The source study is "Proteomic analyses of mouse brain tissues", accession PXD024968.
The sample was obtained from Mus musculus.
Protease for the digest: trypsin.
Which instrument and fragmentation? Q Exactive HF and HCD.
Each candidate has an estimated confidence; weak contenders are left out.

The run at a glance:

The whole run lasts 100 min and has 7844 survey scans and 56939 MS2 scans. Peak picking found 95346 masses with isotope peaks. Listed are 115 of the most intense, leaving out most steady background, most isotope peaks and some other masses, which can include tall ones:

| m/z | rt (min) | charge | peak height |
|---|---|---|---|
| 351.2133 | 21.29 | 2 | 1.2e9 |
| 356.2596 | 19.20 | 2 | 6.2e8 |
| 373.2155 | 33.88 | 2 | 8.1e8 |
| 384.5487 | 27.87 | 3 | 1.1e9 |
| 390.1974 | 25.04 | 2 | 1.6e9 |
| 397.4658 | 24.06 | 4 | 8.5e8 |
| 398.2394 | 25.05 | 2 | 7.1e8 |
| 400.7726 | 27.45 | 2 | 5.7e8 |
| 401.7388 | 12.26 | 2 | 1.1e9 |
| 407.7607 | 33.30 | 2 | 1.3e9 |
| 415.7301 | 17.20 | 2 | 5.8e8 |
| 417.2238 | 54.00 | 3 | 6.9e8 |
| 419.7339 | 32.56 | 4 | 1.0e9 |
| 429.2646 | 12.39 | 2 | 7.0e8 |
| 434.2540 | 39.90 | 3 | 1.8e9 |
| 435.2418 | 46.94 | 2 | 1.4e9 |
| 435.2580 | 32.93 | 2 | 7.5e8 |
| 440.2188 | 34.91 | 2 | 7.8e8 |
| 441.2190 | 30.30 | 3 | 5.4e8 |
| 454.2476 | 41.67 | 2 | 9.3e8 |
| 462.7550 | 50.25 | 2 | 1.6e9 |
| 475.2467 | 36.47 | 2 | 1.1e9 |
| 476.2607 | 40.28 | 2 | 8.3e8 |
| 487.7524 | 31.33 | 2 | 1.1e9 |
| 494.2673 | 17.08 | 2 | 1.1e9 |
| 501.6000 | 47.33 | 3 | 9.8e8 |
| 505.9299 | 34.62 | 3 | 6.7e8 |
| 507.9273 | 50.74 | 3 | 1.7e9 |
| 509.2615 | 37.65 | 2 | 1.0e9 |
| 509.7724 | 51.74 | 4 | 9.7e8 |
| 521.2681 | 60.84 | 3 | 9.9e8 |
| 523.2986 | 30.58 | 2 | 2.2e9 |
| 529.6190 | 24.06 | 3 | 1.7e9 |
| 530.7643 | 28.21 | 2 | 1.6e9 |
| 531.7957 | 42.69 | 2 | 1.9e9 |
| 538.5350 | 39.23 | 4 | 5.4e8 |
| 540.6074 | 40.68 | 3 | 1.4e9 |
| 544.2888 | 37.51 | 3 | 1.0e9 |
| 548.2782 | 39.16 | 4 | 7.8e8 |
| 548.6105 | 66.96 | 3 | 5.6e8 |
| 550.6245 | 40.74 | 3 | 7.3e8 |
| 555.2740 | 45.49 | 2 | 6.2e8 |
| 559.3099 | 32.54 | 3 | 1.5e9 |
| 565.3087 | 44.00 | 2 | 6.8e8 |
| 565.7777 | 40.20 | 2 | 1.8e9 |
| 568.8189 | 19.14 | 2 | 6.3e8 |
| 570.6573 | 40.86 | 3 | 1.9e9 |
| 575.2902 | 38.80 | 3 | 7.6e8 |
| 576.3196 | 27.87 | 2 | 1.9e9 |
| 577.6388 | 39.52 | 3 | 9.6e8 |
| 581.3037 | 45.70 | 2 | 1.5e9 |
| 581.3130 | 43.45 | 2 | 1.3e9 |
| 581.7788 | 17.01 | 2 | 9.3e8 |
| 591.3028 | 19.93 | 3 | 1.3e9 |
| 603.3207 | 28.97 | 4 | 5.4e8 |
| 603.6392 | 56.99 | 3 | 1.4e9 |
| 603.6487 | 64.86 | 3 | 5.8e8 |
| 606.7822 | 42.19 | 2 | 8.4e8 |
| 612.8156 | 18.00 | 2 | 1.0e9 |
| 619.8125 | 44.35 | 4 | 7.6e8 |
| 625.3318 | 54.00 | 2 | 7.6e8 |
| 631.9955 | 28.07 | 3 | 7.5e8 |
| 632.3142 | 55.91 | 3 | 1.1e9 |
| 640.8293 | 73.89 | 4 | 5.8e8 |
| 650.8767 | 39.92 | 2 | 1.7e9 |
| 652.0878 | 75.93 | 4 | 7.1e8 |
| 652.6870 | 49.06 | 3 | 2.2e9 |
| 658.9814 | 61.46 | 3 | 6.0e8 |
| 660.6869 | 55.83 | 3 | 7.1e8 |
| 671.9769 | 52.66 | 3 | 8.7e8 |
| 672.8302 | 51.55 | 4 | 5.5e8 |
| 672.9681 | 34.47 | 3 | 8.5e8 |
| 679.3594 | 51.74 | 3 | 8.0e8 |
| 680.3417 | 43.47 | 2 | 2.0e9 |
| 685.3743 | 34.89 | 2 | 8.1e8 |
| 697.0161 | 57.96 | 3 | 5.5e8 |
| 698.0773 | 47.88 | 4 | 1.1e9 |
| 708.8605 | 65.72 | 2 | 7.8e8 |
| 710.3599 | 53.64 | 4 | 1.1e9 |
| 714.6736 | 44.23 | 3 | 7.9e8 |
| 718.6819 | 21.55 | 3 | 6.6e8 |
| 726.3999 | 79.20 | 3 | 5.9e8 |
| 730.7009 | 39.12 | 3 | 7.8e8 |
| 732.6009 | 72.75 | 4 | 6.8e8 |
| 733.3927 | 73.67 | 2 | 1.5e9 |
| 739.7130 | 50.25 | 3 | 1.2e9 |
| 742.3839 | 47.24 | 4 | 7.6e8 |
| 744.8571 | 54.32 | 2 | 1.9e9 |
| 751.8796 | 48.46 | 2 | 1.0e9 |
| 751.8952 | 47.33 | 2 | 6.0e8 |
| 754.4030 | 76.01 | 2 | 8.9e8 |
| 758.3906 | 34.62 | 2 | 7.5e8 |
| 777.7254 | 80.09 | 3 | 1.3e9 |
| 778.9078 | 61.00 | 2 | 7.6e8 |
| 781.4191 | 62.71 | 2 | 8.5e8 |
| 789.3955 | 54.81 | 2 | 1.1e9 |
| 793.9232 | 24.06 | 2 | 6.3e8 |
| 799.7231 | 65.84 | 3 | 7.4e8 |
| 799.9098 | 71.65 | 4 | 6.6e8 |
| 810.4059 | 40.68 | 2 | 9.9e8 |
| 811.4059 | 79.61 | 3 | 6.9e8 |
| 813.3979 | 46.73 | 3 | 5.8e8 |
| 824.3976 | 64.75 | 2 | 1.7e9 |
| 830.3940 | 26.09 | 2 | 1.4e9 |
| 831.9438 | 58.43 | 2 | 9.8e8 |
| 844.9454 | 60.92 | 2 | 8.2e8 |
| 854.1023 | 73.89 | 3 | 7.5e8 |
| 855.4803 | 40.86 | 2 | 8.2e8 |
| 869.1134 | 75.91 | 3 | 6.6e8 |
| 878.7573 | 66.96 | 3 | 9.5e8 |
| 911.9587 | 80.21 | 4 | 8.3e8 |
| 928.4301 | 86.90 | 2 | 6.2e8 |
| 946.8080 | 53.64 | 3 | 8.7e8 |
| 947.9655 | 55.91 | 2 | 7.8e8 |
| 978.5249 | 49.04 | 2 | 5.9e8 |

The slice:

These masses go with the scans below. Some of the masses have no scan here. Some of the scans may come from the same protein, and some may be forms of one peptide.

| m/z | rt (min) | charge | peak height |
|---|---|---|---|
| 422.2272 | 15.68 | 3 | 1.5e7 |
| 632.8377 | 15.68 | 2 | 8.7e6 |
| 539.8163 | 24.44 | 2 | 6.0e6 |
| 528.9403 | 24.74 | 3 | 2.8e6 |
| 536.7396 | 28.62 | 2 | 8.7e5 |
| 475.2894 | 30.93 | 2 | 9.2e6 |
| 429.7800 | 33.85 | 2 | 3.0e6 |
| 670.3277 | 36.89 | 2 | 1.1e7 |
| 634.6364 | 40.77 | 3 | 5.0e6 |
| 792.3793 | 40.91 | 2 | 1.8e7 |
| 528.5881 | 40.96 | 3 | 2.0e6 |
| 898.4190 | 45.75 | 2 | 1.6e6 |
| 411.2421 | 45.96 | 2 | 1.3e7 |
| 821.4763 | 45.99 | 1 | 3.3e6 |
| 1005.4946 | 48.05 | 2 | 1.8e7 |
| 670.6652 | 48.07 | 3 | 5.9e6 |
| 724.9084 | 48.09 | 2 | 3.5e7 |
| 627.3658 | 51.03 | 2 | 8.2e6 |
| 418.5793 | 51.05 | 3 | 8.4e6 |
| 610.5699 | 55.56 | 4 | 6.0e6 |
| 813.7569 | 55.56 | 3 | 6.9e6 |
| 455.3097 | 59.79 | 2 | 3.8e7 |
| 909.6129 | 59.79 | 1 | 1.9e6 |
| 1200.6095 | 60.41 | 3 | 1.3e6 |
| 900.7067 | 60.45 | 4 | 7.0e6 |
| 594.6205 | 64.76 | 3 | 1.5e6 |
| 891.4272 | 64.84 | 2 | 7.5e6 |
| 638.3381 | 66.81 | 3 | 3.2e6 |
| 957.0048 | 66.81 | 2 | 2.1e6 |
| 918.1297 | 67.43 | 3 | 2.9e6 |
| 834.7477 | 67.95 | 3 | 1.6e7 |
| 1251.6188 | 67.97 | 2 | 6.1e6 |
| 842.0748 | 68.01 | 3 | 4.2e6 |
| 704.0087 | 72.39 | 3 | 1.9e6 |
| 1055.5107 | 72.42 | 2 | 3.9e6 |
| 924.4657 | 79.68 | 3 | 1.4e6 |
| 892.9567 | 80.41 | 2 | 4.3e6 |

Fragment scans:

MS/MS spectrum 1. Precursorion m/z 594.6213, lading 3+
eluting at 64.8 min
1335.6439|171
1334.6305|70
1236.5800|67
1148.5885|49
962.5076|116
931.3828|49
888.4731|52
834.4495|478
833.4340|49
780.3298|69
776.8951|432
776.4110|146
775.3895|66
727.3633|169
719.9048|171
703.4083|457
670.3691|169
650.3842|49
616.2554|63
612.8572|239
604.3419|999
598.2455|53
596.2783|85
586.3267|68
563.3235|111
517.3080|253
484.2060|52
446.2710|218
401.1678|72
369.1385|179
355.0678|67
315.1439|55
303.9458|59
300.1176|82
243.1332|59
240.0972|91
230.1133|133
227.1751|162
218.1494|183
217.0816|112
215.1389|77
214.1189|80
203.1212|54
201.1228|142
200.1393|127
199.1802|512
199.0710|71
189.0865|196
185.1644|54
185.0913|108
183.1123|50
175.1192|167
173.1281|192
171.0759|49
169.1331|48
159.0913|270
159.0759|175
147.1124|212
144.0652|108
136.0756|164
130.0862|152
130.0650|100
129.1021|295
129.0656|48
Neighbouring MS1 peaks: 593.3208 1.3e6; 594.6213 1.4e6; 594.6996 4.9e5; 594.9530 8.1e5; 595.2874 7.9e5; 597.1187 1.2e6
Candidate: DTTTTNWQMVSATVAR - 99%
Source protein: Titin (Ttn, A2ASS6)
Assigned peaks: y6 (604.3419), y8 (834.4495), y7 (703.4083), W immonium (159.0913), y5 (517.3080), y4 (446.2710), a2 (189.0865), y1 (175.1192), y9 (962.5076), b2 (217.0816), b3-H2O (300.1176), b4-H2O (401.1678), b2-H2O (199.0710), y6-H2O (586.3267), b6-H2O (616.2554), b8-NH3 (931.3828), y10 (1148.5885)

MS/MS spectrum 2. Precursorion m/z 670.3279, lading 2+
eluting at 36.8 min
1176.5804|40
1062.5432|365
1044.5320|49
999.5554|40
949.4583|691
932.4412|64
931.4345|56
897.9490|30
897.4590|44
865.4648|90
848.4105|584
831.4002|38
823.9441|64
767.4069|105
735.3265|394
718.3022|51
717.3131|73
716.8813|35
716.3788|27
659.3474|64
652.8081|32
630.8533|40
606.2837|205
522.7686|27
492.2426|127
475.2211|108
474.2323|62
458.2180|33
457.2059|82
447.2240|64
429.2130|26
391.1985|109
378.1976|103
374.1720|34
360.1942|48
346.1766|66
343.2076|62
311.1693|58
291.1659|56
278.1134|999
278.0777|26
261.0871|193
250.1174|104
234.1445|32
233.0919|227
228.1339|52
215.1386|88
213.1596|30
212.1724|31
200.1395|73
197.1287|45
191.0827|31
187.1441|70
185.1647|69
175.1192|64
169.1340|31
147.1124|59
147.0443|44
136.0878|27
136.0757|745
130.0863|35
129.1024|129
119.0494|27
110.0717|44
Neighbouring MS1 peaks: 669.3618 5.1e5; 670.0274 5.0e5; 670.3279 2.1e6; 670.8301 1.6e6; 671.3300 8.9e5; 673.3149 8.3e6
Candidate: YNLTLENNSGSK - 99%
Source protein: Titin (Ttn, A2ASS6)
Assigned peaks: b2 (278.1134), Y immonium (136.0757), y9 (949.4583), b7 (848.4105), y7 (735.3265), y10 (1062.5432), y6 (606.2837), b2-NH3 (261.0871), y1-H2O (129.1024), b4 (492.2426), b3 (391.1985), b4-NH3 (475.2211), a2 (250.1174), y4 (378.1976), int. LT (215.1386), int. NL-CO (200.1395), y7-H2O (717.3131), int. LT-CO (187.1441), b4-H2O (474.2323), y1 (147.1124), y3 (291.1659), int. NL (228.1339), y7-NH3 (718.3022), y10-H2O (1044.5320), int. LT-H2O (197.1287), y11 (1176.5804), y1-NH3 (130.0863), b3-NH3 (374.1720), y2 (234.1445), y10-H2O^2 (522.7686)

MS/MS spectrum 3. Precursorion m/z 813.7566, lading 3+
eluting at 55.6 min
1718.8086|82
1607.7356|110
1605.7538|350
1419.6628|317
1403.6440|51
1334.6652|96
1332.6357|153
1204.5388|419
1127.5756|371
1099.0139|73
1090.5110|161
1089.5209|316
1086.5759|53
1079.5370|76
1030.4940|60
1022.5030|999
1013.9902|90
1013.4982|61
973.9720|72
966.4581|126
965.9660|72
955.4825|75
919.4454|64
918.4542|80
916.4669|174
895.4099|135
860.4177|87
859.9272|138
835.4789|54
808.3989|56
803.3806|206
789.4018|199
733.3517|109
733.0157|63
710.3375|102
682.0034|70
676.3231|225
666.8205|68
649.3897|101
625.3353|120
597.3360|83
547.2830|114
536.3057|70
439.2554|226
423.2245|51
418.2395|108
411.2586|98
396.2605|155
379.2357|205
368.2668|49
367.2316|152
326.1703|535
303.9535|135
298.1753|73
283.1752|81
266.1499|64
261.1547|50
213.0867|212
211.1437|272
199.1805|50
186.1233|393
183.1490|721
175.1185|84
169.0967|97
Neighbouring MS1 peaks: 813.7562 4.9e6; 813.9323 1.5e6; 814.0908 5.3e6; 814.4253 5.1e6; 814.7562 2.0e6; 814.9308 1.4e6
Candidate: GKPIPDIIWSKDGNELEETAAR - 99%
Source protein: Titin (Ttn, A2ASS6)
Assigned peaks: y18^2 (1022.5030), int. PI-CO (183.1490), int. IPD (326.1703), y11 (1204.5388), b2 (186.1233), y20^2 (1127.5756), y14 (1605.7538), y13 (1419.6628), y10 (1089.5209), int. PI (211.1437), int. IPDI (439.2554), y6 (676.3231), int. PD (213.0867), y14^2 (803.3806), b4-NH3 (379.2357), y7 (789.4018), y16^2 (916.4669), b4 (396.2605), y12 (1332.6357), y15^2 (859.9272), int. PDIIW (625.3353), y5 (547.2830), y4 (418.2395), y13^2 (710.3375), int. PIPDII (649.3897), b2-NH3 (169.0967), y18-NH3^2 (1013.9902), y1 (175.1185), y15 (1718.8086), b3 (283.1752), y8 (918.4542), y17^2 (973.9720), int. PIPDI (536.3057), y12^2 (666.8205), b3-NH3 (266.1499), y18-H2O^2 (1013.4982), int. PIPD (423.2245), a4 (368.2668)

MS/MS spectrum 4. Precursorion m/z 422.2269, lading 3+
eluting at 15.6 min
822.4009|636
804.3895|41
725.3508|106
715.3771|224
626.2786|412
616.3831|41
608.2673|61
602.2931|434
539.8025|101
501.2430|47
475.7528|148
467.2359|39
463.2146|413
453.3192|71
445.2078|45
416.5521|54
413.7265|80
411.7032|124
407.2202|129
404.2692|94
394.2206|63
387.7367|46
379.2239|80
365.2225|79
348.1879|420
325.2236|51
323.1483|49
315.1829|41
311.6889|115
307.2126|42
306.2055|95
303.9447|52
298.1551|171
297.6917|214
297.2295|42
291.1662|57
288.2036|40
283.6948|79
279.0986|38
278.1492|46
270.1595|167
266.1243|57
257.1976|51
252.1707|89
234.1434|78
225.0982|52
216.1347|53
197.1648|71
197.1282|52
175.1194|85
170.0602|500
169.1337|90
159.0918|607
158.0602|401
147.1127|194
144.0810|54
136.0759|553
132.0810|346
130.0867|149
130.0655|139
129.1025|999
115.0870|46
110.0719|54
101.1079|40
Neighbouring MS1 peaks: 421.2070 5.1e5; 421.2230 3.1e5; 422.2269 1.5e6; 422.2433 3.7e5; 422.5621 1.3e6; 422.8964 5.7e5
Candidate: WKKPVYDGGSK - 99%
Source protein: Titin (Ttn, A2ASS6)
Assigned peaks: y1-H2O (129.1025), y8 (822.4009), W immonium (159.0918), Y immonium (136.0759), y4 (348.1879), y5 (463.2146), y6 (626.2786), y1 (147.1127), b2-NH3 (298.1551), y1-NH3 (130.0867), y9^2 (475.7528), y8^2 (411.7032), b5-NH3^2 (311.6889), y7 (725.3508), y10^2 (539.8025), int. PV-CO (169.1337), y2 (234.1434), int. KKPV (453.3192), y6-H2O (608.2673), y3 (291.1662), p-NH3^3 (416.5521), y2-H2O (216.1347), int. PV (197.1282), int. KK (257.1976), int. KPV (325.2236), y5-H2O (445.2078), y8-H2O (804.3895), b2 (315.1829), K immonium (101.1079), y9-NH3^2 (467.2359), int. YD (279.0986)

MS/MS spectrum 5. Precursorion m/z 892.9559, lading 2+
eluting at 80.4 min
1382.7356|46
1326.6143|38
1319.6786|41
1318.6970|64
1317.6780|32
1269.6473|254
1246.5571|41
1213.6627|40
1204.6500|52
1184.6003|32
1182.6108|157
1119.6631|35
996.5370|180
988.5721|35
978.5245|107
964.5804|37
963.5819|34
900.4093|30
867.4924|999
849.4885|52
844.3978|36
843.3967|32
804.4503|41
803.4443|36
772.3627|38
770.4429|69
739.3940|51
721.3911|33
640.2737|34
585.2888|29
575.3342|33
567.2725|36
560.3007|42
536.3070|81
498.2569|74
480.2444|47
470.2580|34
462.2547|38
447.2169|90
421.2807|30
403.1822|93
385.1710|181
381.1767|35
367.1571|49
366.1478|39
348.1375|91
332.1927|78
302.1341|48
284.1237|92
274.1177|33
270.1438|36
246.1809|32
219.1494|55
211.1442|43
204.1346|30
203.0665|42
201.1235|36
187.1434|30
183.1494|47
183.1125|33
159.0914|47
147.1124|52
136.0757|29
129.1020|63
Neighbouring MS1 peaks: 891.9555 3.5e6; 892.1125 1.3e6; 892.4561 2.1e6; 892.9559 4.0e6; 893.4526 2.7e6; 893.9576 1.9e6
Candidate: DSVTLSWEPPLIDGGAK - 99%
Source protein: Titin (Ttn, A2ASS6)
Assigned peaks: y9 (867.4924), y12 (1269.6473), b4-H2O (385.1710), y10 (996.5370), y11 (1182.6108), y10-H2O (978.5245), b4 (403.1822), b3-H2O (284.1237), y5 (447.2169), int. PPLID (536.3070), y4 (332.1927), b5-H2O (498.2569), y8 (770.4429), y1-H2O (129.1020), y9-H2O (849.4885), y1 (147.1124), b3 (302.1341), int. PL-CO (183.1494), W immonium (159.0914), y13 (1382.7356), int. PL (211.1442), y6 (560.3007), b2 (203.0665), y2-NH3 (201.1235), int. SW (274.1177), b8-H2O (900.4093), int. PPLI (421.2807), b6-H2O (585.2888)

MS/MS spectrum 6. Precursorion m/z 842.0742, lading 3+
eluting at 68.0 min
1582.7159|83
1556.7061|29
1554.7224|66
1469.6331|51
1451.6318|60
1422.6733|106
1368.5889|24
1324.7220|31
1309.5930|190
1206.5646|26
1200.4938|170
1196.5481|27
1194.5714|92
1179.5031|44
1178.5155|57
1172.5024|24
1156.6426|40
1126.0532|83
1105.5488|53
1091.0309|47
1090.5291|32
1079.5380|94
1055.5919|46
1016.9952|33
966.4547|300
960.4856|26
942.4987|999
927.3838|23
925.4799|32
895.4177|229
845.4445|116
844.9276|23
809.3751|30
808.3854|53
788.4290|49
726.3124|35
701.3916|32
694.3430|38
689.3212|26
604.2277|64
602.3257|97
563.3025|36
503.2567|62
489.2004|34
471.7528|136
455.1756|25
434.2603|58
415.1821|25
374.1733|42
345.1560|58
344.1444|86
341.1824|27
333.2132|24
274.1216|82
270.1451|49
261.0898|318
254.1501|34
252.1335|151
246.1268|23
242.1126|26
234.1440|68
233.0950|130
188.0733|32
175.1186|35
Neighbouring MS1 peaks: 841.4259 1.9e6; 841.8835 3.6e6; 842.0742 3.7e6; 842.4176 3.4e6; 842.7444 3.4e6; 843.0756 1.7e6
Candidate: IC(cam)AFNTEGVGEPATIPGSVVAQER and a sodium ion in place of a proton (+21.982 Da), position not fixed by the fragments - 90%
Source protein: Titin (Ttn, A2ASS6)
Assigned peaks: y9 (942.4987), b11 (1200.4938), y4^2 (252.1335), y9^2 (471.7528), y8 (845.4445), y5 (602.3257), b15 (1582.7159), y22^2 (1126.0532), b2 (274.1216), a15 (1554.7224), y4 (503.2567), b14-H2O (1451.6318), b3 (345.1560), b14 (1469.6331), int. PAT (270.1451), y7 (788.4290), y21^2 isotope (1091.0309), y10 (1055.5919), y11 (1156.6426), y1 (175.1186), y20^2 (1016.9952), y21^2 (1090.5291), y9-NH3 (925.4799), y6 (701.3916), y13 (1324.7220), int. PGSV (341.1824), int. PGS (242.1126), a11 (1172.5024), b13 (1368.5889), y17^2 (844.9276), a2 (246.1268)

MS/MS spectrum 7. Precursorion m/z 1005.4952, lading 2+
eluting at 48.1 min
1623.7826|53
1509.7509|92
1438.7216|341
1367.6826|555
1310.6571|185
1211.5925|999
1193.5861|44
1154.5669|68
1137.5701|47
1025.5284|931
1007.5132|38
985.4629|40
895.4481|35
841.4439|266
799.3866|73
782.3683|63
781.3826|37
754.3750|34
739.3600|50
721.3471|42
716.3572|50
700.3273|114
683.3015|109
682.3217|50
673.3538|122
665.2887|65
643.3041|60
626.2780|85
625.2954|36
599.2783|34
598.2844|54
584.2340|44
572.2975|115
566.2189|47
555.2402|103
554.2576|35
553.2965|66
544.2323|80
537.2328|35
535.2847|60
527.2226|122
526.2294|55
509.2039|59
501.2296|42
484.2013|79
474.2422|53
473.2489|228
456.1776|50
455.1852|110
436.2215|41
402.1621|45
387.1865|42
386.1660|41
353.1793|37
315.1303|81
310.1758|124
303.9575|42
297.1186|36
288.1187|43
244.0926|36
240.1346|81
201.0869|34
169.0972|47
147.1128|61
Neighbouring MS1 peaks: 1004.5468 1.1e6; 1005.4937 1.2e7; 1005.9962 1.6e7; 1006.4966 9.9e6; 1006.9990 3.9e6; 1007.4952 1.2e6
Candidate: VSAENAAGVGEPSPATVYYK - 99%
Source protein: Titin (Ttn, A2ASS6)
Assigned peaks: y11 (1211.5925), y9 (1025.5284), y13 (1367.6826), y14 (1438.7216), y7 (841.4439), y12 (1310.6571), y2 (310.1758), y5 (673.3538), b8 (700.3273), b8-NH3 (683.3015), b6-NH3 (555.2402), y15 (1509.7509), b7-NH3 (626.2780), b3-H2O (240.1346), int. AEN (315.1303), b5-NH3 (484.2013), b9 (799.3866), y10 (1154.5669), int. PSPATV (553.2965), b9-NH3 (782.3683), y1 (147.1128), b7 (643.3041), y16 (1623.7826), b8-H2O (682.3217), b2-H2O (169.0972), int. SAEN (402.1621), y11-H2O (1193.5861), int. SAE (288.1187), b5 (501.2296), b4 (387.1865), int. AENA (386.1660), b11 (985.4629), y9-H2O (1007.5132), b9-H2O (781.3826), int. PSPA (353.1793), b7-H2O (625.2954), int. EN (244.0926), int. AEN-H2O (297.1186), b6-H2O (554.2576), int. AE (201.0869)

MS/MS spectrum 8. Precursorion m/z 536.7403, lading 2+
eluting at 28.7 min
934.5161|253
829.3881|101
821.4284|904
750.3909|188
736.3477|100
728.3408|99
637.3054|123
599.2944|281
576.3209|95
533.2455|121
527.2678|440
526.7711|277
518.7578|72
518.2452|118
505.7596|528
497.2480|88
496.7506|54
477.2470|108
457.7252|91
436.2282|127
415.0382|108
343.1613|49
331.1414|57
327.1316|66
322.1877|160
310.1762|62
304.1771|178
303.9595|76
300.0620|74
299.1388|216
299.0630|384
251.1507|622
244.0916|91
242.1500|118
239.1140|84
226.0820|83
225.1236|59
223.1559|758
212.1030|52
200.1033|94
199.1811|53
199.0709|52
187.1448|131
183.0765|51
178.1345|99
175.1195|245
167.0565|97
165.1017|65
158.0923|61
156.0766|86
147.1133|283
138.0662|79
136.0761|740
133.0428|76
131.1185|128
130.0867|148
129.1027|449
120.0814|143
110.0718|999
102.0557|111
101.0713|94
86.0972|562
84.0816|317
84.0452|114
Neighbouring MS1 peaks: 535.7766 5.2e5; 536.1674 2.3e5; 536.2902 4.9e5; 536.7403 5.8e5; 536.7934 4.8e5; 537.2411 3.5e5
Candidate: ENTEYNFR - 99%
Source protein: Titin (Ttn, A2ASS6)
Assigned peaks: Y immonium (136.0761), y4 (599.2944), y1 (175.1195), y2-H2O (304.1771), y2 (322.1877), F immonium (120.0814), y3 (436.2282), E-H2O immonium (84.0452), a1 (102.0557), y6 (829.3881), y5 (728.3408), b2 (244.0916), b2-H2O (226.0820), b3-H2O (327.1316), y1-NH3 (158.0923)
Looks chimeric with: HLALSNNFR (2+, m/z 536.29): b2 (251.1507), y5 (637.3054), b7 (750.3909), y7 (821.4284), y8 (934.5161)

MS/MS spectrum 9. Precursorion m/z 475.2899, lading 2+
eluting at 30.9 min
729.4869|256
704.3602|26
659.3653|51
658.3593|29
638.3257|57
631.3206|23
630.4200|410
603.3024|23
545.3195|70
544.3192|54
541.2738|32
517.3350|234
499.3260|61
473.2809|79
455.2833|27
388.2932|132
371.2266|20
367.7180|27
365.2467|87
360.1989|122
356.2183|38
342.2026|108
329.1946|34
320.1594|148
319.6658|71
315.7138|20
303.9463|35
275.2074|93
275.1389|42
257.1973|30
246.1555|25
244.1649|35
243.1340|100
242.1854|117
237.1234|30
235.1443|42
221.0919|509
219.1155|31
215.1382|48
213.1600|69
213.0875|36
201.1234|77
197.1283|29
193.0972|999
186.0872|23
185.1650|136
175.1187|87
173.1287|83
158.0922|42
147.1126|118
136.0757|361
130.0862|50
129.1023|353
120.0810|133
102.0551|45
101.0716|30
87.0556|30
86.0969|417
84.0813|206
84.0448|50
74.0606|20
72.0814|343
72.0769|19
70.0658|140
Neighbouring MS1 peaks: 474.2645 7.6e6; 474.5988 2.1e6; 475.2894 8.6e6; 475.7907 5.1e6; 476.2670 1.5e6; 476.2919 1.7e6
Candidate: GYVIELKK - 99%
Source protein: Titin (Ttn, A2ASS6)
Assigned peaks: a2 (193.0972), b2 (221.0919), L/I immonium (86.0969), y5 (630.4200), Y immonium (136.0757), y1-H2O (129.1023), V immonium (72.0814), y6 (729.4869), y4 (517.3350), K-NH3 immonium (84.0813), b3 (320.1594), int. VI-CO (185.1650), y3 (388.2932), y1 (147.1126), int. LK (242.1854), int. VIE (342.2026), int. IE (243.1340), y2 (275.2074), y6^2 (365.2467), int. VI (213.1600), y4-H2O (499.3260), E-H2O immonium (84.0448), y1-NH3 (130.0862), int. IE-CO (215.1382), E immonium (102.0551), int. IEL (356.2183), y2-H2O (257.1973), int. VIEL (455.2833), y5^2 (315.7138), int. ELK (371.2266)

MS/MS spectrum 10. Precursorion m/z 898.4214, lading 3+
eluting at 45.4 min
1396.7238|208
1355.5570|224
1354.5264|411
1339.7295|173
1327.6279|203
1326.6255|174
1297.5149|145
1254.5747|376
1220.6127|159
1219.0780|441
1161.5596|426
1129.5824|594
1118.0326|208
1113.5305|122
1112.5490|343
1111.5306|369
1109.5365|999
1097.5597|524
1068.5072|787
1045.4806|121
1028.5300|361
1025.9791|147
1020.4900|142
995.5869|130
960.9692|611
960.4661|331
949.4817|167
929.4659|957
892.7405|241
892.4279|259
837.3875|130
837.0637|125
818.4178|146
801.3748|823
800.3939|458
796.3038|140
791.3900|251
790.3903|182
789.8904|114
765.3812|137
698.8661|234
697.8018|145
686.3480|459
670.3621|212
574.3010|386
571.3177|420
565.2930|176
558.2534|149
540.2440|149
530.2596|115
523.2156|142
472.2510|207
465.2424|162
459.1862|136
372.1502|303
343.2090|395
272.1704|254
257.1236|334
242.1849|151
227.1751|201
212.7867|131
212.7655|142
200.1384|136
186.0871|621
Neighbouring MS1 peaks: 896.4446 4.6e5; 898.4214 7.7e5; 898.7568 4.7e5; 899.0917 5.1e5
Candidate: NAADSVSEPSESTGPITVKDDVEAPR with a sodium ion in place of a proton (+21.982 Da); the site is not settled - 90%
Source protein: Titin (Ttn, A2ASS6)
Assigned peaks: y21-NH3^2 (1109.5365), y8 (929.4659), y7 (801.3748), y20^2 (1068.5072), b2 (186.0871), y10 (1129.5824), y6 (686.3480), y23^2 (1219.0780), y22^2 (1161.5596), y5 (571.3177), b14 (1354.5264), y3 (343.2090), y24^2 (1254.5747), y9 (1028.5300), y10-NH3 (1112.5490), b3 (257.1236), b4 (372.1502), p-H2O^3 (892.4279), y2 (272.1704), p-NH3^3 (892.7405), y13^2 (698.8661), y12^2 (670.3621), y13 (1396.7238), y21^2 (1118.0326), y4 (472.2510), y10^2 (565.2930), y12 (1339.7295), y18^2 (949.4817), y8^2 (465.2424), b6-H2O (540.2440), b6 (558.2534), b13 (1297.5149), b8 (796.3038), b5 (459.1862), a6 (530.2596)

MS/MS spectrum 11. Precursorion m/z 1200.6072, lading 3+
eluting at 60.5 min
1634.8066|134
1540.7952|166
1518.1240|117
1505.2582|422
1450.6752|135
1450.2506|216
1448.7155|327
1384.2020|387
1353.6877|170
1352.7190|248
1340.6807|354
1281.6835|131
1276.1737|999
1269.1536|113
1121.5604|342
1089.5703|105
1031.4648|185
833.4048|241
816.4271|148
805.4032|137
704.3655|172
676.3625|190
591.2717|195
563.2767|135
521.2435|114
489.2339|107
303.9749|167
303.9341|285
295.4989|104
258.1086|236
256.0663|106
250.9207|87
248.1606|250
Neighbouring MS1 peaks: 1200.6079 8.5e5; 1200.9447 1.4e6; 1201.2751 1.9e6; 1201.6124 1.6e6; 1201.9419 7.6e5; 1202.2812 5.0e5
Candidate: YGIGEALESEPVIAC(cam)NPYKRPGPPSTPEASAITK - 90%
Source protein: Titin (Ttn, A2ASS6)
Assigned peaks: y24^2 (1276.1737), y28^2 (1505.2582), y26^2 (1384.2020), y25^2 (1340.6807), y21^2 (1121.5604), y27^2 (1448.7155), y2 (248.1606), y14 (1352.7190), b8 (833.4048), int. GEA (258.1086), b6 (591.2717), a7 (676.3625), b10-H2O (1031.4648), b7 (704.3655), y29^2 (1540.7952), a8 (805.4032)

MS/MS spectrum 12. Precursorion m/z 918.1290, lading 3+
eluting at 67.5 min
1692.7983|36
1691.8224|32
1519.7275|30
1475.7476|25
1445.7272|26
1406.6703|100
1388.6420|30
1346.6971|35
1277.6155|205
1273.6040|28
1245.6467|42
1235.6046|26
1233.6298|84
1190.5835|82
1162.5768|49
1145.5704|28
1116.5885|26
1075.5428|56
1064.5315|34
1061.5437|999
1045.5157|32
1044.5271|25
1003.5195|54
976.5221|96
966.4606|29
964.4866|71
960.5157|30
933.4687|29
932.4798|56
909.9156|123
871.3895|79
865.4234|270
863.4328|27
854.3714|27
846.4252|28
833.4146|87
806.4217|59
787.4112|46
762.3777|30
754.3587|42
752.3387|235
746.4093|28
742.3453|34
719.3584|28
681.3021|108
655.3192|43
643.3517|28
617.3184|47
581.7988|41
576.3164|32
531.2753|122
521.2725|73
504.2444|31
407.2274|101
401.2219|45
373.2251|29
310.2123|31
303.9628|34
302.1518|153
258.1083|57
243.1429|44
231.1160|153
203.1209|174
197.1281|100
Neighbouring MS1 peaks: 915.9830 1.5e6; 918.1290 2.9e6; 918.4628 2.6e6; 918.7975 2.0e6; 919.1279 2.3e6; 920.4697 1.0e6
Candidate: VMAVNKYGIGEALESEPVIAC(cam)NPYK - 99%
Source protein: Titin (Ttn, A2ASS6)
Assigned peaks: y9 (1061.5437), y7 (865.4234), y6 (752.3387), y11 (1277.6155), a2 (203.1209), b3 (302.1518), b2 (231.1160), y9^2 (531.2753), y5 (681.3021), y3 (407.2274), int. PV (197.1281), y12 (1406.6703), b9 (976.5221), b12 (1233.6298), y10 (1190.5835), y4 (521.2725), y8 (964.4866), b7 (806.4217), int. GEA (258.1083), b11 (1162.5768), b12^2 (617.3184), b4 (401.2219), int. NK (243.1429), int. PVIAC(cam)N (655.3192), b11^2 (581.7988), b13 (1346.6971), b16 (1691.8224), y4-NH3 (504.2444), int. PVI (310.2123), y12-H2O (1388.6420), y13 (1519.7275), a4 (373.2251), b11-NH3 (1145.5704), b6 (643.3517), b16^2 (846.4252), b8 (863.4328), b14 (1475.7476), y9-NH3 (1044.5271)

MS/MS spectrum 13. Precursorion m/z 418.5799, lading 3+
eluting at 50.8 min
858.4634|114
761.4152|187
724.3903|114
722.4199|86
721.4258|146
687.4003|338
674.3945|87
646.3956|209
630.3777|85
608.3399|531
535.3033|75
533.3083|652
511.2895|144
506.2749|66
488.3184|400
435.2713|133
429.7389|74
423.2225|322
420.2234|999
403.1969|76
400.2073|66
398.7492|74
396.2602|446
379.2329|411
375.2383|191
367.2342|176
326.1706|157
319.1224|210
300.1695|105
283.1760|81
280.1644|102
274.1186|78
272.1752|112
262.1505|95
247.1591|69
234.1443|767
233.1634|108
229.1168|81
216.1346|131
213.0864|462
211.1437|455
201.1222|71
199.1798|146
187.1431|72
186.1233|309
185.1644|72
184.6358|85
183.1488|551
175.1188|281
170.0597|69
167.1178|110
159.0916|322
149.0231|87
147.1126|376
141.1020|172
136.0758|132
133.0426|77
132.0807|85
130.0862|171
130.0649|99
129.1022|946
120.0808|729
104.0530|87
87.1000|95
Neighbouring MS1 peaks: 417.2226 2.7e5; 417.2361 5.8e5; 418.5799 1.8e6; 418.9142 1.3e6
Against scan 3, the neutral mass is about 1185.53 Da lighter. The peaks in common include that scan's b2, b3 and b4. Moved by the same mass, divided by the ion's charge: scan 3's y14 to 420.2234 (y3 here), y18^2 to 429.7389 (y7^2 here).
Candidate: GKPIPDIIWSK - 99%
Source protein: Titin (Ttn, A2ASS6)
Assigned peaks: y3 (420.2234), y1-H2O (129.1022), y2 (234.1443), y4 (533.3083), int. PI-CO (183.1488), b6 (608.3399), int. PD (213.0864), int. PI (211.1437), b4 (396.2602), b4-NH3 (379.2329), y1 (147.1126), W immonium (159.0916), int. PIPD (423.2225), b2 (186.1233), y5 (646.3956), y6 (761.4152), y1-NH3 (130.0862), int. IPD (326.1706), b7 (721.4258), y2-H2O (216.1346), y7 (858.4634), int. IW-CO (272.1752), int. IW (300.1695), int. DI (229.1168), b3 (283.1760), int. WS (274.1186), y3-NH3 (403.1969), y7^2 (429.7389), int. DI-CO (201.1222), b5^2 (247.1591)

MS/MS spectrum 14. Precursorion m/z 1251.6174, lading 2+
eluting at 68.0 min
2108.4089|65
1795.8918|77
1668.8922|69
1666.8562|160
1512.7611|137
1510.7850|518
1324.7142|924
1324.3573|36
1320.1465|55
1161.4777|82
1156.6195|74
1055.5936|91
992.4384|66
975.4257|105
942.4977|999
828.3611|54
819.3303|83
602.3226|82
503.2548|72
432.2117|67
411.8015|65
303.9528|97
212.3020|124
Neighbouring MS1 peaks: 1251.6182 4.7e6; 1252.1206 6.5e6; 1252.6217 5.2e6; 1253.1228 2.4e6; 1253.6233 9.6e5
Relative to scan 6, this peptide measures about 21.98 Da lighter. Shared peaks include that scan's y4, y5, y9, y10, y11 and y13.
Candidate: IC(cam)AFNTEGVGEPATIPGSVVAQER - 90%
Source protein: Titin (Ttn, A2ASS6)
Assigned peaks: y9 (942.4977), y13 (1324.7142), y15 (1510.7850), y17 (1666.8562), b9-NH3 (975.4257), y10 (1055.5936), b7-NH3 (819.3303), y5 (602.3226), b11-NH3 (1161.4777), y18 (1795.8918), y11 (1156.6195), y4 (503.2548), y3 (432.2117), b9 (992.4384)

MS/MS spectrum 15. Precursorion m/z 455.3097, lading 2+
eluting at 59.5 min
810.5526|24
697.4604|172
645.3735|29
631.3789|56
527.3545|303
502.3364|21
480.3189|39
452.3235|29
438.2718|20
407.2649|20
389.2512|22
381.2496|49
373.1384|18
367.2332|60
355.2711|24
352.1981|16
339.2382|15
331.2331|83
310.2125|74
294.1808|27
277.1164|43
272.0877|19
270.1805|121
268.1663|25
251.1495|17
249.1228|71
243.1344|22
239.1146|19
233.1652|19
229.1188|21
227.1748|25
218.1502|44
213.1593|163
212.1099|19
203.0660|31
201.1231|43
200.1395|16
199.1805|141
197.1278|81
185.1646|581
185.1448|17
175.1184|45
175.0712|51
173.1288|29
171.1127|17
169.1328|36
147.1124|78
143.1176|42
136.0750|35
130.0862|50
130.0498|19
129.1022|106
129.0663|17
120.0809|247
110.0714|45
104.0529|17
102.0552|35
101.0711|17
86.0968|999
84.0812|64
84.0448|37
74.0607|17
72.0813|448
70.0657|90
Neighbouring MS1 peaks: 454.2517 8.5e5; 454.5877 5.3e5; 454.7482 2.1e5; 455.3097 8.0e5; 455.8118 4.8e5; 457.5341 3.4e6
Candidate: VLGIPVIAK - 99%
Source protein: Titin (Ttn, A2ASS6)
Assigned peaks: L/I immonium (86.0968), a2 (185.1646), V immonium (72.0813), y5 (527.3545), y7 (697.4604), b2 (213.1593), b3 (270.1805), y1-H2O (129.1022), P immonium (70.0657), y3 (331.2331), int. PV (197.1278), y1 (147.1124), int. IPV (310.2125), K-NH3 immonium (84.0812), int. GIPV (367.2332), y1-NH3 (130.0862), int. LGIP (381.2496), y2 (218.1502), y2-NH3 (201.1231), int. LG-CO (143.1176), b5 (480.3189), int. PV-CO (169.1328), a5 (452.3235), int. GIP (268.1663), int. LG (171.1127), y2-H2O (200.1395)

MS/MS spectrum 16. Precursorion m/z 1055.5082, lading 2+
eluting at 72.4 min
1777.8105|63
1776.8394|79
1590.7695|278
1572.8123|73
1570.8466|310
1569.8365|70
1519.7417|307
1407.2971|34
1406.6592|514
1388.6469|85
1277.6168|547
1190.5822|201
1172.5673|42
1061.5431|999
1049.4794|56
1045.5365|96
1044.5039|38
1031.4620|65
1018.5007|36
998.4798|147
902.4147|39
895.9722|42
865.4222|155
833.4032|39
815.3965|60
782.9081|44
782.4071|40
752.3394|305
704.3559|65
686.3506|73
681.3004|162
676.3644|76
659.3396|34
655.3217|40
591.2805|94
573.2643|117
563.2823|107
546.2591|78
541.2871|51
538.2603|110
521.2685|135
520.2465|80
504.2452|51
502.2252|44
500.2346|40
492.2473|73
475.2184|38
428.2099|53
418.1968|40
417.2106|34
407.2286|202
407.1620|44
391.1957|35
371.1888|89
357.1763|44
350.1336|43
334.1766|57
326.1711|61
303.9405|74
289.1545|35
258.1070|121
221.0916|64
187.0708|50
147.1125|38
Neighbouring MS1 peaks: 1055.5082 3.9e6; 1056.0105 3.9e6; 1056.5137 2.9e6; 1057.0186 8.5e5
Relative to scan 12, this peptide measures about 642.36 Da lighter. Shared peaks include that scan's y5, y6, y7, y9, y10, y11, y12 and y13. Shifted by that mass: that scan's b12 to 591.2805 (b6 here), b14 to 833.4032 (b8 here), b16 to 1049.4794 (b10 here).
Candidate: YGIGEALESEPVIAC(cam)NPYK - 99%
Source protein: Titin (Ttn, A2ASS6)
Assigned peaks: y9 (1061.5431), y11 (1277.6168), y12 (1406.6592), y13 (1519.7417), y6 (752.3394), y14 (1590.7695), y3 (407.2286), y10 (1190.5822), y5 (681.3004), y7 (865.4222), y4 (521.2685), int. GEA (258.1070), b6-H2O (573.2643), a6 (563.2823), b6 (591.2805), int. IGEA (371.1888), y12-H2O (1388.6469), y16 (1776.8394), a7 (676.3644), b7-H2O (686.3506), b10-H2O (1031.4620), b7 (704.3559), b2 (221.0916), int. EPV (326.1711), b8-H2O (815.3965), b3 (334.1766), b10 (1049.4794), y4-NH3 (504.2452), int. GE (187.0708), int. GIGE (357.1763), b5-H2O (502.2252), y10-H2O (1172.5673), int. PVIAC(cam)N (655.3217), b8 (833.4032), b9-H2O (902.4147), y1 (147.1125), y9-NH3 (1044.5039), b4 (391.1957)

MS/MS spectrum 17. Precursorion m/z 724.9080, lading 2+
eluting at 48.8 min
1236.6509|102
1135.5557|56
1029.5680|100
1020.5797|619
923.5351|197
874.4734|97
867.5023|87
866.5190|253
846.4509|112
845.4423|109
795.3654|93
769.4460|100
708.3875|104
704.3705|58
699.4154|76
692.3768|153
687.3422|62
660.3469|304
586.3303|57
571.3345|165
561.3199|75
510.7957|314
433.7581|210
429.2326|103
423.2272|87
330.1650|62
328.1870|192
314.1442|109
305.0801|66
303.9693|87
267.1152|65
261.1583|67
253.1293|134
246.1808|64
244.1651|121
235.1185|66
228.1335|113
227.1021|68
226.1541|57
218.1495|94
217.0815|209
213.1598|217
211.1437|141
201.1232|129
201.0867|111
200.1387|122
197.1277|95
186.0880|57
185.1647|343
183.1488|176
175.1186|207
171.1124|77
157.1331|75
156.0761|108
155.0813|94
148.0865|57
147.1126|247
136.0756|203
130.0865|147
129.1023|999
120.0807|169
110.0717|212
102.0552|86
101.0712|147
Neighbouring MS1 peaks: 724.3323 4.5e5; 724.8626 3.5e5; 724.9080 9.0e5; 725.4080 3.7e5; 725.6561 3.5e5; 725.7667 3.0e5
Candidate: VLDTPGPPQNLAVK - 99%
Source protein: Titin (Ttn, A2ASS6)
Assigned peaks: y1-H2O (129.1023), y10 (1020.5797), a2 (185.1647), y10^2 (510.7957), y8 (866.5190), y1 (147.1126), b2 (213.1598), y8^2 (433.7581), y9 (923.5351), b3 (328.1870), Q immonium (101.0712), y1-NH3 (130.0865), b4 (429.2326), y12 (1236.6509), y11^2 (561.3199), y2 (246.1808), int. LDT (330.1650)

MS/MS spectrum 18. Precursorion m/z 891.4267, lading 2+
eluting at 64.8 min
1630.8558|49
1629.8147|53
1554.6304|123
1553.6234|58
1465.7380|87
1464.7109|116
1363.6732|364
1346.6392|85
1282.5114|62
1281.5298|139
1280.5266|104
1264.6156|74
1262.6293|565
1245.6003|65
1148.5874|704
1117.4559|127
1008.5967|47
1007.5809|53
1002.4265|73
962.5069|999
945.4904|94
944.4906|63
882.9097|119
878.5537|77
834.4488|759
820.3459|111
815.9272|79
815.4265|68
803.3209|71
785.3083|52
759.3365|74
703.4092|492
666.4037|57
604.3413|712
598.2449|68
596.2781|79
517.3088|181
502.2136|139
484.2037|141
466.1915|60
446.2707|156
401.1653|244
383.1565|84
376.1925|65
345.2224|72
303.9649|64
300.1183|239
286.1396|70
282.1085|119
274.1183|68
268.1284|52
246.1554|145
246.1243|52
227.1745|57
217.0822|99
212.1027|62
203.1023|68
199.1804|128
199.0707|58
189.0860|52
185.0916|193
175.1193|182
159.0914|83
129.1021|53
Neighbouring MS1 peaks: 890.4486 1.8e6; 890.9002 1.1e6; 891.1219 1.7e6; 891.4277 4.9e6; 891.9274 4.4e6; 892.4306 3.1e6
The same neutral mass as scan 1, at another charge and at about the same time. Recurring here: that scan's y1, y4, y5, y6, y7, y8, y9 and y10.
Candidate: DTTTTNWQMVSATVAR - 99%
Source protein: Titin (Ttn, A2ASS6)
Assigned peaks: y9 (962.5069), y8 (834.4488), y6 (604.3413), y10 (1148.5874), y11 (1262.6293), y7 (703.4092), y12 (1363.6732), b4-H2O (401.1653), b3-H2O (300.1183), int. TT-H2O (185.0916), y1 (175.1193), y5 (517.3088), y4 (446.2707), y2 (246.1554), b5-H2O (502.2136), p-NH3^2 (882.9097), y13 (1464.7109), b7 (820.3459), b2 (217.0822), y12-NH3 (1346.6392), W immonium (159.0914), y3 (345.2224), b7-NH3 (803.3209), int. TT (203.1023), y11-NH3 (1245.6003), y9-H2O (944.4906), b2-H2O (199.0707), a2 (189.0860)
Looks chimeric with: LISWYDNEYGYSNR (2+, m/z 890.40): b2 (227.1745), y3 (376.1925), y5 (596.2781), y6 (759.3365), y8 (1002.4265), y9 (1117.4559), y12 (1553.6234)

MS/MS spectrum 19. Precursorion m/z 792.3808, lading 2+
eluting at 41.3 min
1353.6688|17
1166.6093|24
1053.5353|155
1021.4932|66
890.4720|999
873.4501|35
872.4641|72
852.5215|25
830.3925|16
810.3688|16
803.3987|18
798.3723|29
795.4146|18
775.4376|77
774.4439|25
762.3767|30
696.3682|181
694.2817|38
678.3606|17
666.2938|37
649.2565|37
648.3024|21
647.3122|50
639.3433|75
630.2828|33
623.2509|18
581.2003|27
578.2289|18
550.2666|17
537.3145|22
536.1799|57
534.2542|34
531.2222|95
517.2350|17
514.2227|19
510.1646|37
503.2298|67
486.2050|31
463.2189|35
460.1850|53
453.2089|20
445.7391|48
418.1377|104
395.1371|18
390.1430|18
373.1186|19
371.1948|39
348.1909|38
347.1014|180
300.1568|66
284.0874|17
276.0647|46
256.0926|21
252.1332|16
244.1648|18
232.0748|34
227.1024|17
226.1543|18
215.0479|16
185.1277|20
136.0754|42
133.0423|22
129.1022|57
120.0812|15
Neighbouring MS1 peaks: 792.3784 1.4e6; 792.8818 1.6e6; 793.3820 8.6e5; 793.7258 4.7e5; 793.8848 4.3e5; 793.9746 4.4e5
Candidate: AC(cam)DALYPPGPPSNPK - 99%
Source protein: Titin (Ttn, A2ASS6)
Assigned peaks: y9 (890.4720), y7 (696.3682), b3 (347.1014), y10 (1053.5353), b4 (418.1377), b5 (531.2222), y6 (639.3433), y9-H2O (872.4641), a5 (503.2298), int. DAL (300.1568), y1-H2O (129.1022), int. C(cam)DAL (460.1850), y9^2 (445.7391), int. C(cam)D (276.0647), Y immonium (136.0754), int. ALY (348.1909), b6 (694.2817), a6 (666.2938), int. DALY (463.2189), y9-NH3 (873.4501), b2 (232.0748), y11 (1166.6093), C(cam) immonium (133.0423), int. AL (185.1277), y2 (244.1648), a4 (390.1430), y2-H2O (226.1543), y7-H2O (678.3606), int. PPG (252.1332)

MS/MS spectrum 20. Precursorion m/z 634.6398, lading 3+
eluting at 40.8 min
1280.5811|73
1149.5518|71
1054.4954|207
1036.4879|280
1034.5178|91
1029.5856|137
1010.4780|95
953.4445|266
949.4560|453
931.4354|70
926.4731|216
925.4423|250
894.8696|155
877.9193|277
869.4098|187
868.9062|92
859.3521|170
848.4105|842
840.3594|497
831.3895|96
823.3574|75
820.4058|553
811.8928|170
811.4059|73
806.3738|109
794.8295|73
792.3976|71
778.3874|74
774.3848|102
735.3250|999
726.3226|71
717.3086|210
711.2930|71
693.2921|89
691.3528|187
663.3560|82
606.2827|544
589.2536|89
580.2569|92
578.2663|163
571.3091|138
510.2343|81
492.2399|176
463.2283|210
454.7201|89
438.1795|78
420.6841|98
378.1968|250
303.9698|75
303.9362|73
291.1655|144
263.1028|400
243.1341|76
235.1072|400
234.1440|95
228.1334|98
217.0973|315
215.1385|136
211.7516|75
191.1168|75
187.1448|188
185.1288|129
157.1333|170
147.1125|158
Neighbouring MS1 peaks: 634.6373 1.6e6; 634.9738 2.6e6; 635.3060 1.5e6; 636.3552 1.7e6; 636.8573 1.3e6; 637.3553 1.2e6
Relative to scan 2, this peptide measures about 562.26 Da heavier. The peaks in common include that scan's y1, y2, y3, y4, y6, y7 and y9. Moved by the same mass: scan 2's b2 to 840.3594 (b7 here), b3 to 953.4445 (b8 here), b4 to 1054.4954 (b9 here).
Candidate: FDSGRYNLTLENNSGSK - 99%
Source protein: Titin (Ttn, A2ASS6)
Assigned peaks: y7 (735.3250), y8 (848.4105), y15^2 (820.4058), y6 (606.2827), b7 (840.3594), y9 (949.4560), b2 (263.1028), a2 (235.1072), b9-H2O (1036.4879), y16^2 (877.9193), b8 (953.4445), y4 (378.1968), y7-H2O (717.3086), b9 (1054.4954), int. LT-CO (187.1448), y16-H2O^2 isotope (869.4098), y5 (492.2399), y15-NH3^2 (811.8928), y1 (147.1125), y3 (291.1655), int. LT (215.1385), b14^2 (806.3738), b7^2 (420.6841), int. NL (228.1334), y8-NH3 (831.3895), y2 (234.1440), y16-H2O^2 (868.9062), y6-NH3 (589.2536), int. LE (243.1341), y15-H2O^2 (811.4059), b6 (726.3226)

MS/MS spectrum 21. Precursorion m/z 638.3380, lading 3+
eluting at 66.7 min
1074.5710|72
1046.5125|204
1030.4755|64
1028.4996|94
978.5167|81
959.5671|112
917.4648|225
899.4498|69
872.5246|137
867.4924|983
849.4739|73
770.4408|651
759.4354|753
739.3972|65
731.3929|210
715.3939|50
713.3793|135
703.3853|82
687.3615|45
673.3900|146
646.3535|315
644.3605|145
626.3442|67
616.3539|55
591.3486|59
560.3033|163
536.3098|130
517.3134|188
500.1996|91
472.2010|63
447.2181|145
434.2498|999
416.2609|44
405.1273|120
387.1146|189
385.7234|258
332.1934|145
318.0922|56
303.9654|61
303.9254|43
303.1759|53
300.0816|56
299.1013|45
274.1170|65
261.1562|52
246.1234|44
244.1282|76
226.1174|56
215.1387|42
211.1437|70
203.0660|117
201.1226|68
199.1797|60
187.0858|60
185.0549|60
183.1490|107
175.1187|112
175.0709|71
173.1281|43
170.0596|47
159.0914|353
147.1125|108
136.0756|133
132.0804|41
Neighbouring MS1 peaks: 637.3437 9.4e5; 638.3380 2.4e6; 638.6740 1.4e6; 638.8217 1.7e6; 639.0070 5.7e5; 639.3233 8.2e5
Against scan 5, this peptide measures about 128.09 Da heavier. Recurring here: that scan's y1, y4, y5, y6, y8 and y9.
Candidate: KDSVTLSWEPPLIDGGAK - 99%
Source protein: Titin (Ttn, A2ASS6)
Assigned peaks: y9^2 (434.2498), y9 (867.4924), y8 (770.4408), W immonium (159.0914), y8^2 (385.7234), b8 (917.4648), b7 (731.3929), b9 (1046.5125), y6 (560.3033), y7 (673.3900), y4 (332.1934), y5 (447.2181), b6 (644.3605), b7-H2O (713.3793), int. PPLID (536.3098), int. DS (203.0660), y1 (147.1125), int. PL-CO (183.1490), b9-H2O (1028.4996), y10-H2O (978.5167), b2 (244.1282), y9-H2O (849.4739), int. DS-CO (175.0709), int. PL (211.1437), y2-NH3 (201.1226), b6-H2O (626.3442), int. SW (274.1170), int. DS-H2O (185.0549), b2-H2O (226.1174), int. SW-CO (246.1234), int. TL (215.1387)

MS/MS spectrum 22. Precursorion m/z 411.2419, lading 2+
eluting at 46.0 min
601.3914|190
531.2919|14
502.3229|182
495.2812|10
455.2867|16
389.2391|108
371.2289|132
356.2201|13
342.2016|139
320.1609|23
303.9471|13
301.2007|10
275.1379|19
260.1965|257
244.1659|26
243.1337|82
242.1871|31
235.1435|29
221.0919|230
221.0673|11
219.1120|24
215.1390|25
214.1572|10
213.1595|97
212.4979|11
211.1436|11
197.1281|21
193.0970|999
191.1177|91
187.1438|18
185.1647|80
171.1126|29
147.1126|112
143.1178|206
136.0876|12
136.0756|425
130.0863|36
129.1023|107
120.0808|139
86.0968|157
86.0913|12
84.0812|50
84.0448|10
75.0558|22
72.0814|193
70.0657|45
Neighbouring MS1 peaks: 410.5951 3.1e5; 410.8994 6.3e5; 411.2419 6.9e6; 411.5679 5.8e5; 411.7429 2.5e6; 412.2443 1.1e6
Relative to scan 9, this peptide measures about 128.10 Da lighter. The peaks in common include scan 9's b2, b3 and y1. Moved by the same mass, divided by the ion's charge: scan 9's y3 to 260.1965 (y2 here), y4 to 389.2391 (y3 here), y5 to 502.3229 (y4 here), y6 to 601.3914 (y5 here), y6^2 to 301.2007 (y5^2 here).
Candidate: GYVIELK - 99%
Source protein: Titin (Ttn, A2ASS6)
Assigned peaks: a2 (193.0970), Y immonium (136.0756), y2 (260.1965), b2 (221.0919), V immonium (72.0814), y5 (601.3914), y4 (502.3229), L/I immonium (86.0968), int. VIE (342.2016), y3-H2O (371.2289), y1 (147.1126), y3 (389.2391), y1-H2O (129.1023), int. VI (213.1595), int. IE (243.1337), int. VI-CO (185.1647), K-NH3 immonium (84.0812), y1-NH3 (130.0863), y2-H2O (242.1871), int. IE-CO (215.1390), b3 (320.1609), int. VIEL (455.2867), int. IEL (356.2201), y5^2 (301.2007), E-H2O immonium (84.0448)

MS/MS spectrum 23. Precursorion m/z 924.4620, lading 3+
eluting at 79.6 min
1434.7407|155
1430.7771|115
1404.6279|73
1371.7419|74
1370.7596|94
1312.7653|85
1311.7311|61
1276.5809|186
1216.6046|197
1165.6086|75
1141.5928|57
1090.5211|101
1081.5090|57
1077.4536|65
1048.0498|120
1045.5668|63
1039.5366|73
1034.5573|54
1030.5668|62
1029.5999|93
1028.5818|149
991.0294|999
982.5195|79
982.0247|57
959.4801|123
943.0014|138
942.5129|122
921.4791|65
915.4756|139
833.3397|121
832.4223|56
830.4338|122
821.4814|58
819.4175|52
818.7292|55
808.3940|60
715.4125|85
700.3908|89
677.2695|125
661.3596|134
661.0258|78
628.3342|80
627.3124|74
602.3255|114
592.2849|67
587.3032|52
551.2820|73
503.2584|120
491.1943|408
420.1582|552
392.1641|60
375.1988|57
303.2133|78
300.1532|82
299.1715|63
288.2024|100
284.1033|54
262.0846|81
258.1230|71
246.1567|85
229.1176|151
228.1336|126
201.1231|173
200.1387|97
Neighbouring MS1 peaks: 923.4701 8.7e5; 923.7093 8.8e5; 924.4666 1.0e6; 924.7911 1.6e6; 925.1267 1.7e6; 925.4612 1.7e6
Candidate: C(pyrocam)YLAWNPPLQDGGASISHYIIEKR - 40%; another sequence or form - 60%
Source protein: Titin (Ttn, A2ASS6), if the peptide is right
Assigned peaks: y18^2 (991.0294), b3 (420.1582), b4 (491.1943), b5 (677.2695), y17^2 (942.5129), y19^2 (1048.0498), y13 (1430.7771), y18-NH3^2 (982.5195), y2 (303.2133), y19-NH3^2 (1039.5366), int. PPLQD (551.2820), y8 (1045.5668), a3 (392.1641), y6 (821.4814), y18-H2O^2 (982.0247)

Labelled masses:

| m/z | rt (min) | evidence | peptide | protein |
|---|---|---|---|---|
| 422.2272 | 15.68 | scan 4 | WKKPVYDGGSK | Ttn |
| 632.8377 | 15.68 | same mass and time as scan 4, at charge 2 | WKKPVYDGGSK | Ttn |
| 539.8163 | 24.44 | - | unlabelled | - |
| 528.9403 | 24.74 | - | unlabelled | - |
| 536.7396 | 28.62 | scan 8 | ENTEYNFR | Ttn |
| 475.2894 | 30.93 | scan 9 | GYVIELKK | Ttn |
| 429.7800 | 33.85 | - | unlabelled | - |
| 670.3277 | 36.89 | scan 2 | YNLTLENNSGSK | Ttn |
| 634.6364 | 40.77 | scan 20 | FDSGRYNLTLENNSGSK | Ttn |
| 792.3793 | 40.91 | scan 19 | AC(cam)DALYPPGPPSNPK | Ttn |
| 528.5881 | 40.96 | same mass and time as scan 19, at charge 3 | AC(cam)DALYPPGPPSNPK | Ttn |
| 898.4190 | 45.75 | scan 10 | NAADSVSEPSESTGPITVKDDVEAPR + a sodium ion in place of a proton (+21.982 Da) (site open) | Ttn |
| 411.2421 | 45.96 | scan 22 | GYVIELK | Ttn |
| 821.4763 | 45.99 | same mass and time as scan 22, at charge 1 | GYVIELK | Ttn |
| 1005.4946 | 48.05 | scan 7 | VSAENAAGVGEPSPATVYYK | Ttn |
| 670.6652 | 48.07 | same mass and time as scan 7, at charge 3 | VSAENAAGVGEPSPATVYYK | Ttn |
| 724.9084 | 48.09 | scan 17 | VLDTPGPPQNLAVK | Ttn |
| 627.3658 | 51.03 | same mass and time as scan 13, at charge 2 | GKPIPDIIWSK | Ttn |
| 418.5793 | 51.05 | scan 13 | GKPIPDIIWSK | Ttn |
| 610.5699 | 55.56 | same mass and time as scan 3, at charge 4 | GKPIPDIIWSKDGNELEETAAR | Ttn |
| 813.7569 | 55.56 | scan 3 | GKPIPDIIWSKDGNELEETAAR | Ttn |
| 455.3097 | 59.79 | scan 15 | VLGIPVIAK | Ttn |
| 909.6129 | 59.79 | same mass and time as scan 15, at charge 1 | VLGIPVIAK | Ttn |
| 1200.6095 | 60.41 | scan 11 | YGIGEALESEPVIAC(cam)NPYKRPGPPSTPEASAITK | Ttn |
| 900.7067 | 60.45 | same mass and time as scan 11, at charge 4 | YGIGEALESEPVIAC(cam)NPYKRPGPPSTPEASAITK | Ttn |
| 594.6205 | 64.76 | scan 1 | DTTTTNWQMVSATVAR | Ttn |
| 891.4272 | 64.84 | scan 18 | DTTTTNWQMVSATVAR | Ttn |
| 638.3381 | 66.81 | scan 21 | KDSVTLSWEPPLIDGGAK | Ttn |
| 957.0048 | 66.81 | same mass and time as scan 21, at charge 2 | KDSVTLSWEPPLIDGGAK | Ttn |
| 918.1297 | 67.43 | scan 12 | VMAVNKYGIGEALESEPVIAC(cam)NPYK | Ttn |
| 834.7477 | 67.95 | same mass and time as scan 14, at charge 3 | IC(cam)AFNTEGVGEPATIPGSVVAQER | Ttn |
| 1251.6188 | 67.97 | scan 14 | IC(cam)AFNTEGVGEPATIPGSVVAQER | Ttn |
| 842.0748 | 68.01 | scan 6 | IC(cam)AFNTEGVGEPATIPGSVVAQER + a sodium ion in place of a proton (+21.982 Da) (site open) | Ttn |
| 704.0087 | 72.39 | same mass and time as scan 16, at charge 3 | YGIGEALESEPVIAC(cam)NPYK | Ttn |
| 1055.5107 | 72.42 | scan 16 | YGIGEALESEPVIAC(cam)NPYK | Ttn |
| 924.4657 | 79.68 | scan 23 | C(pyrocam)YLAWNPPLQDGGASISHYIIEKR (only a guess) | Ttn, if the peptide is right |
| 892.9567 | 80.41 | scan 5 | DSVTLSWEPPLIDGGAK | Ttn |

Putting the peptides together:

- Scans 1, 2, 3, 4, 5, 6, 7, 8, 9, 10, 11, 12, 13, 14, 15, 16, 17, 18, 19, 20, 21 and 22: 20 peptides of Titin (Ttn, A2ASS6). These scans cover residues 25682-25701, 25901-25914, 26087-26095, 26235-26250, 26412-26422, 26522-26543, 26665-26704, 26785-26799, 26825-26832, 26859-26890, 26960-26976, 27001-27018 and 27552-27577 of its 35213 residues. Scan 23 may belong here too.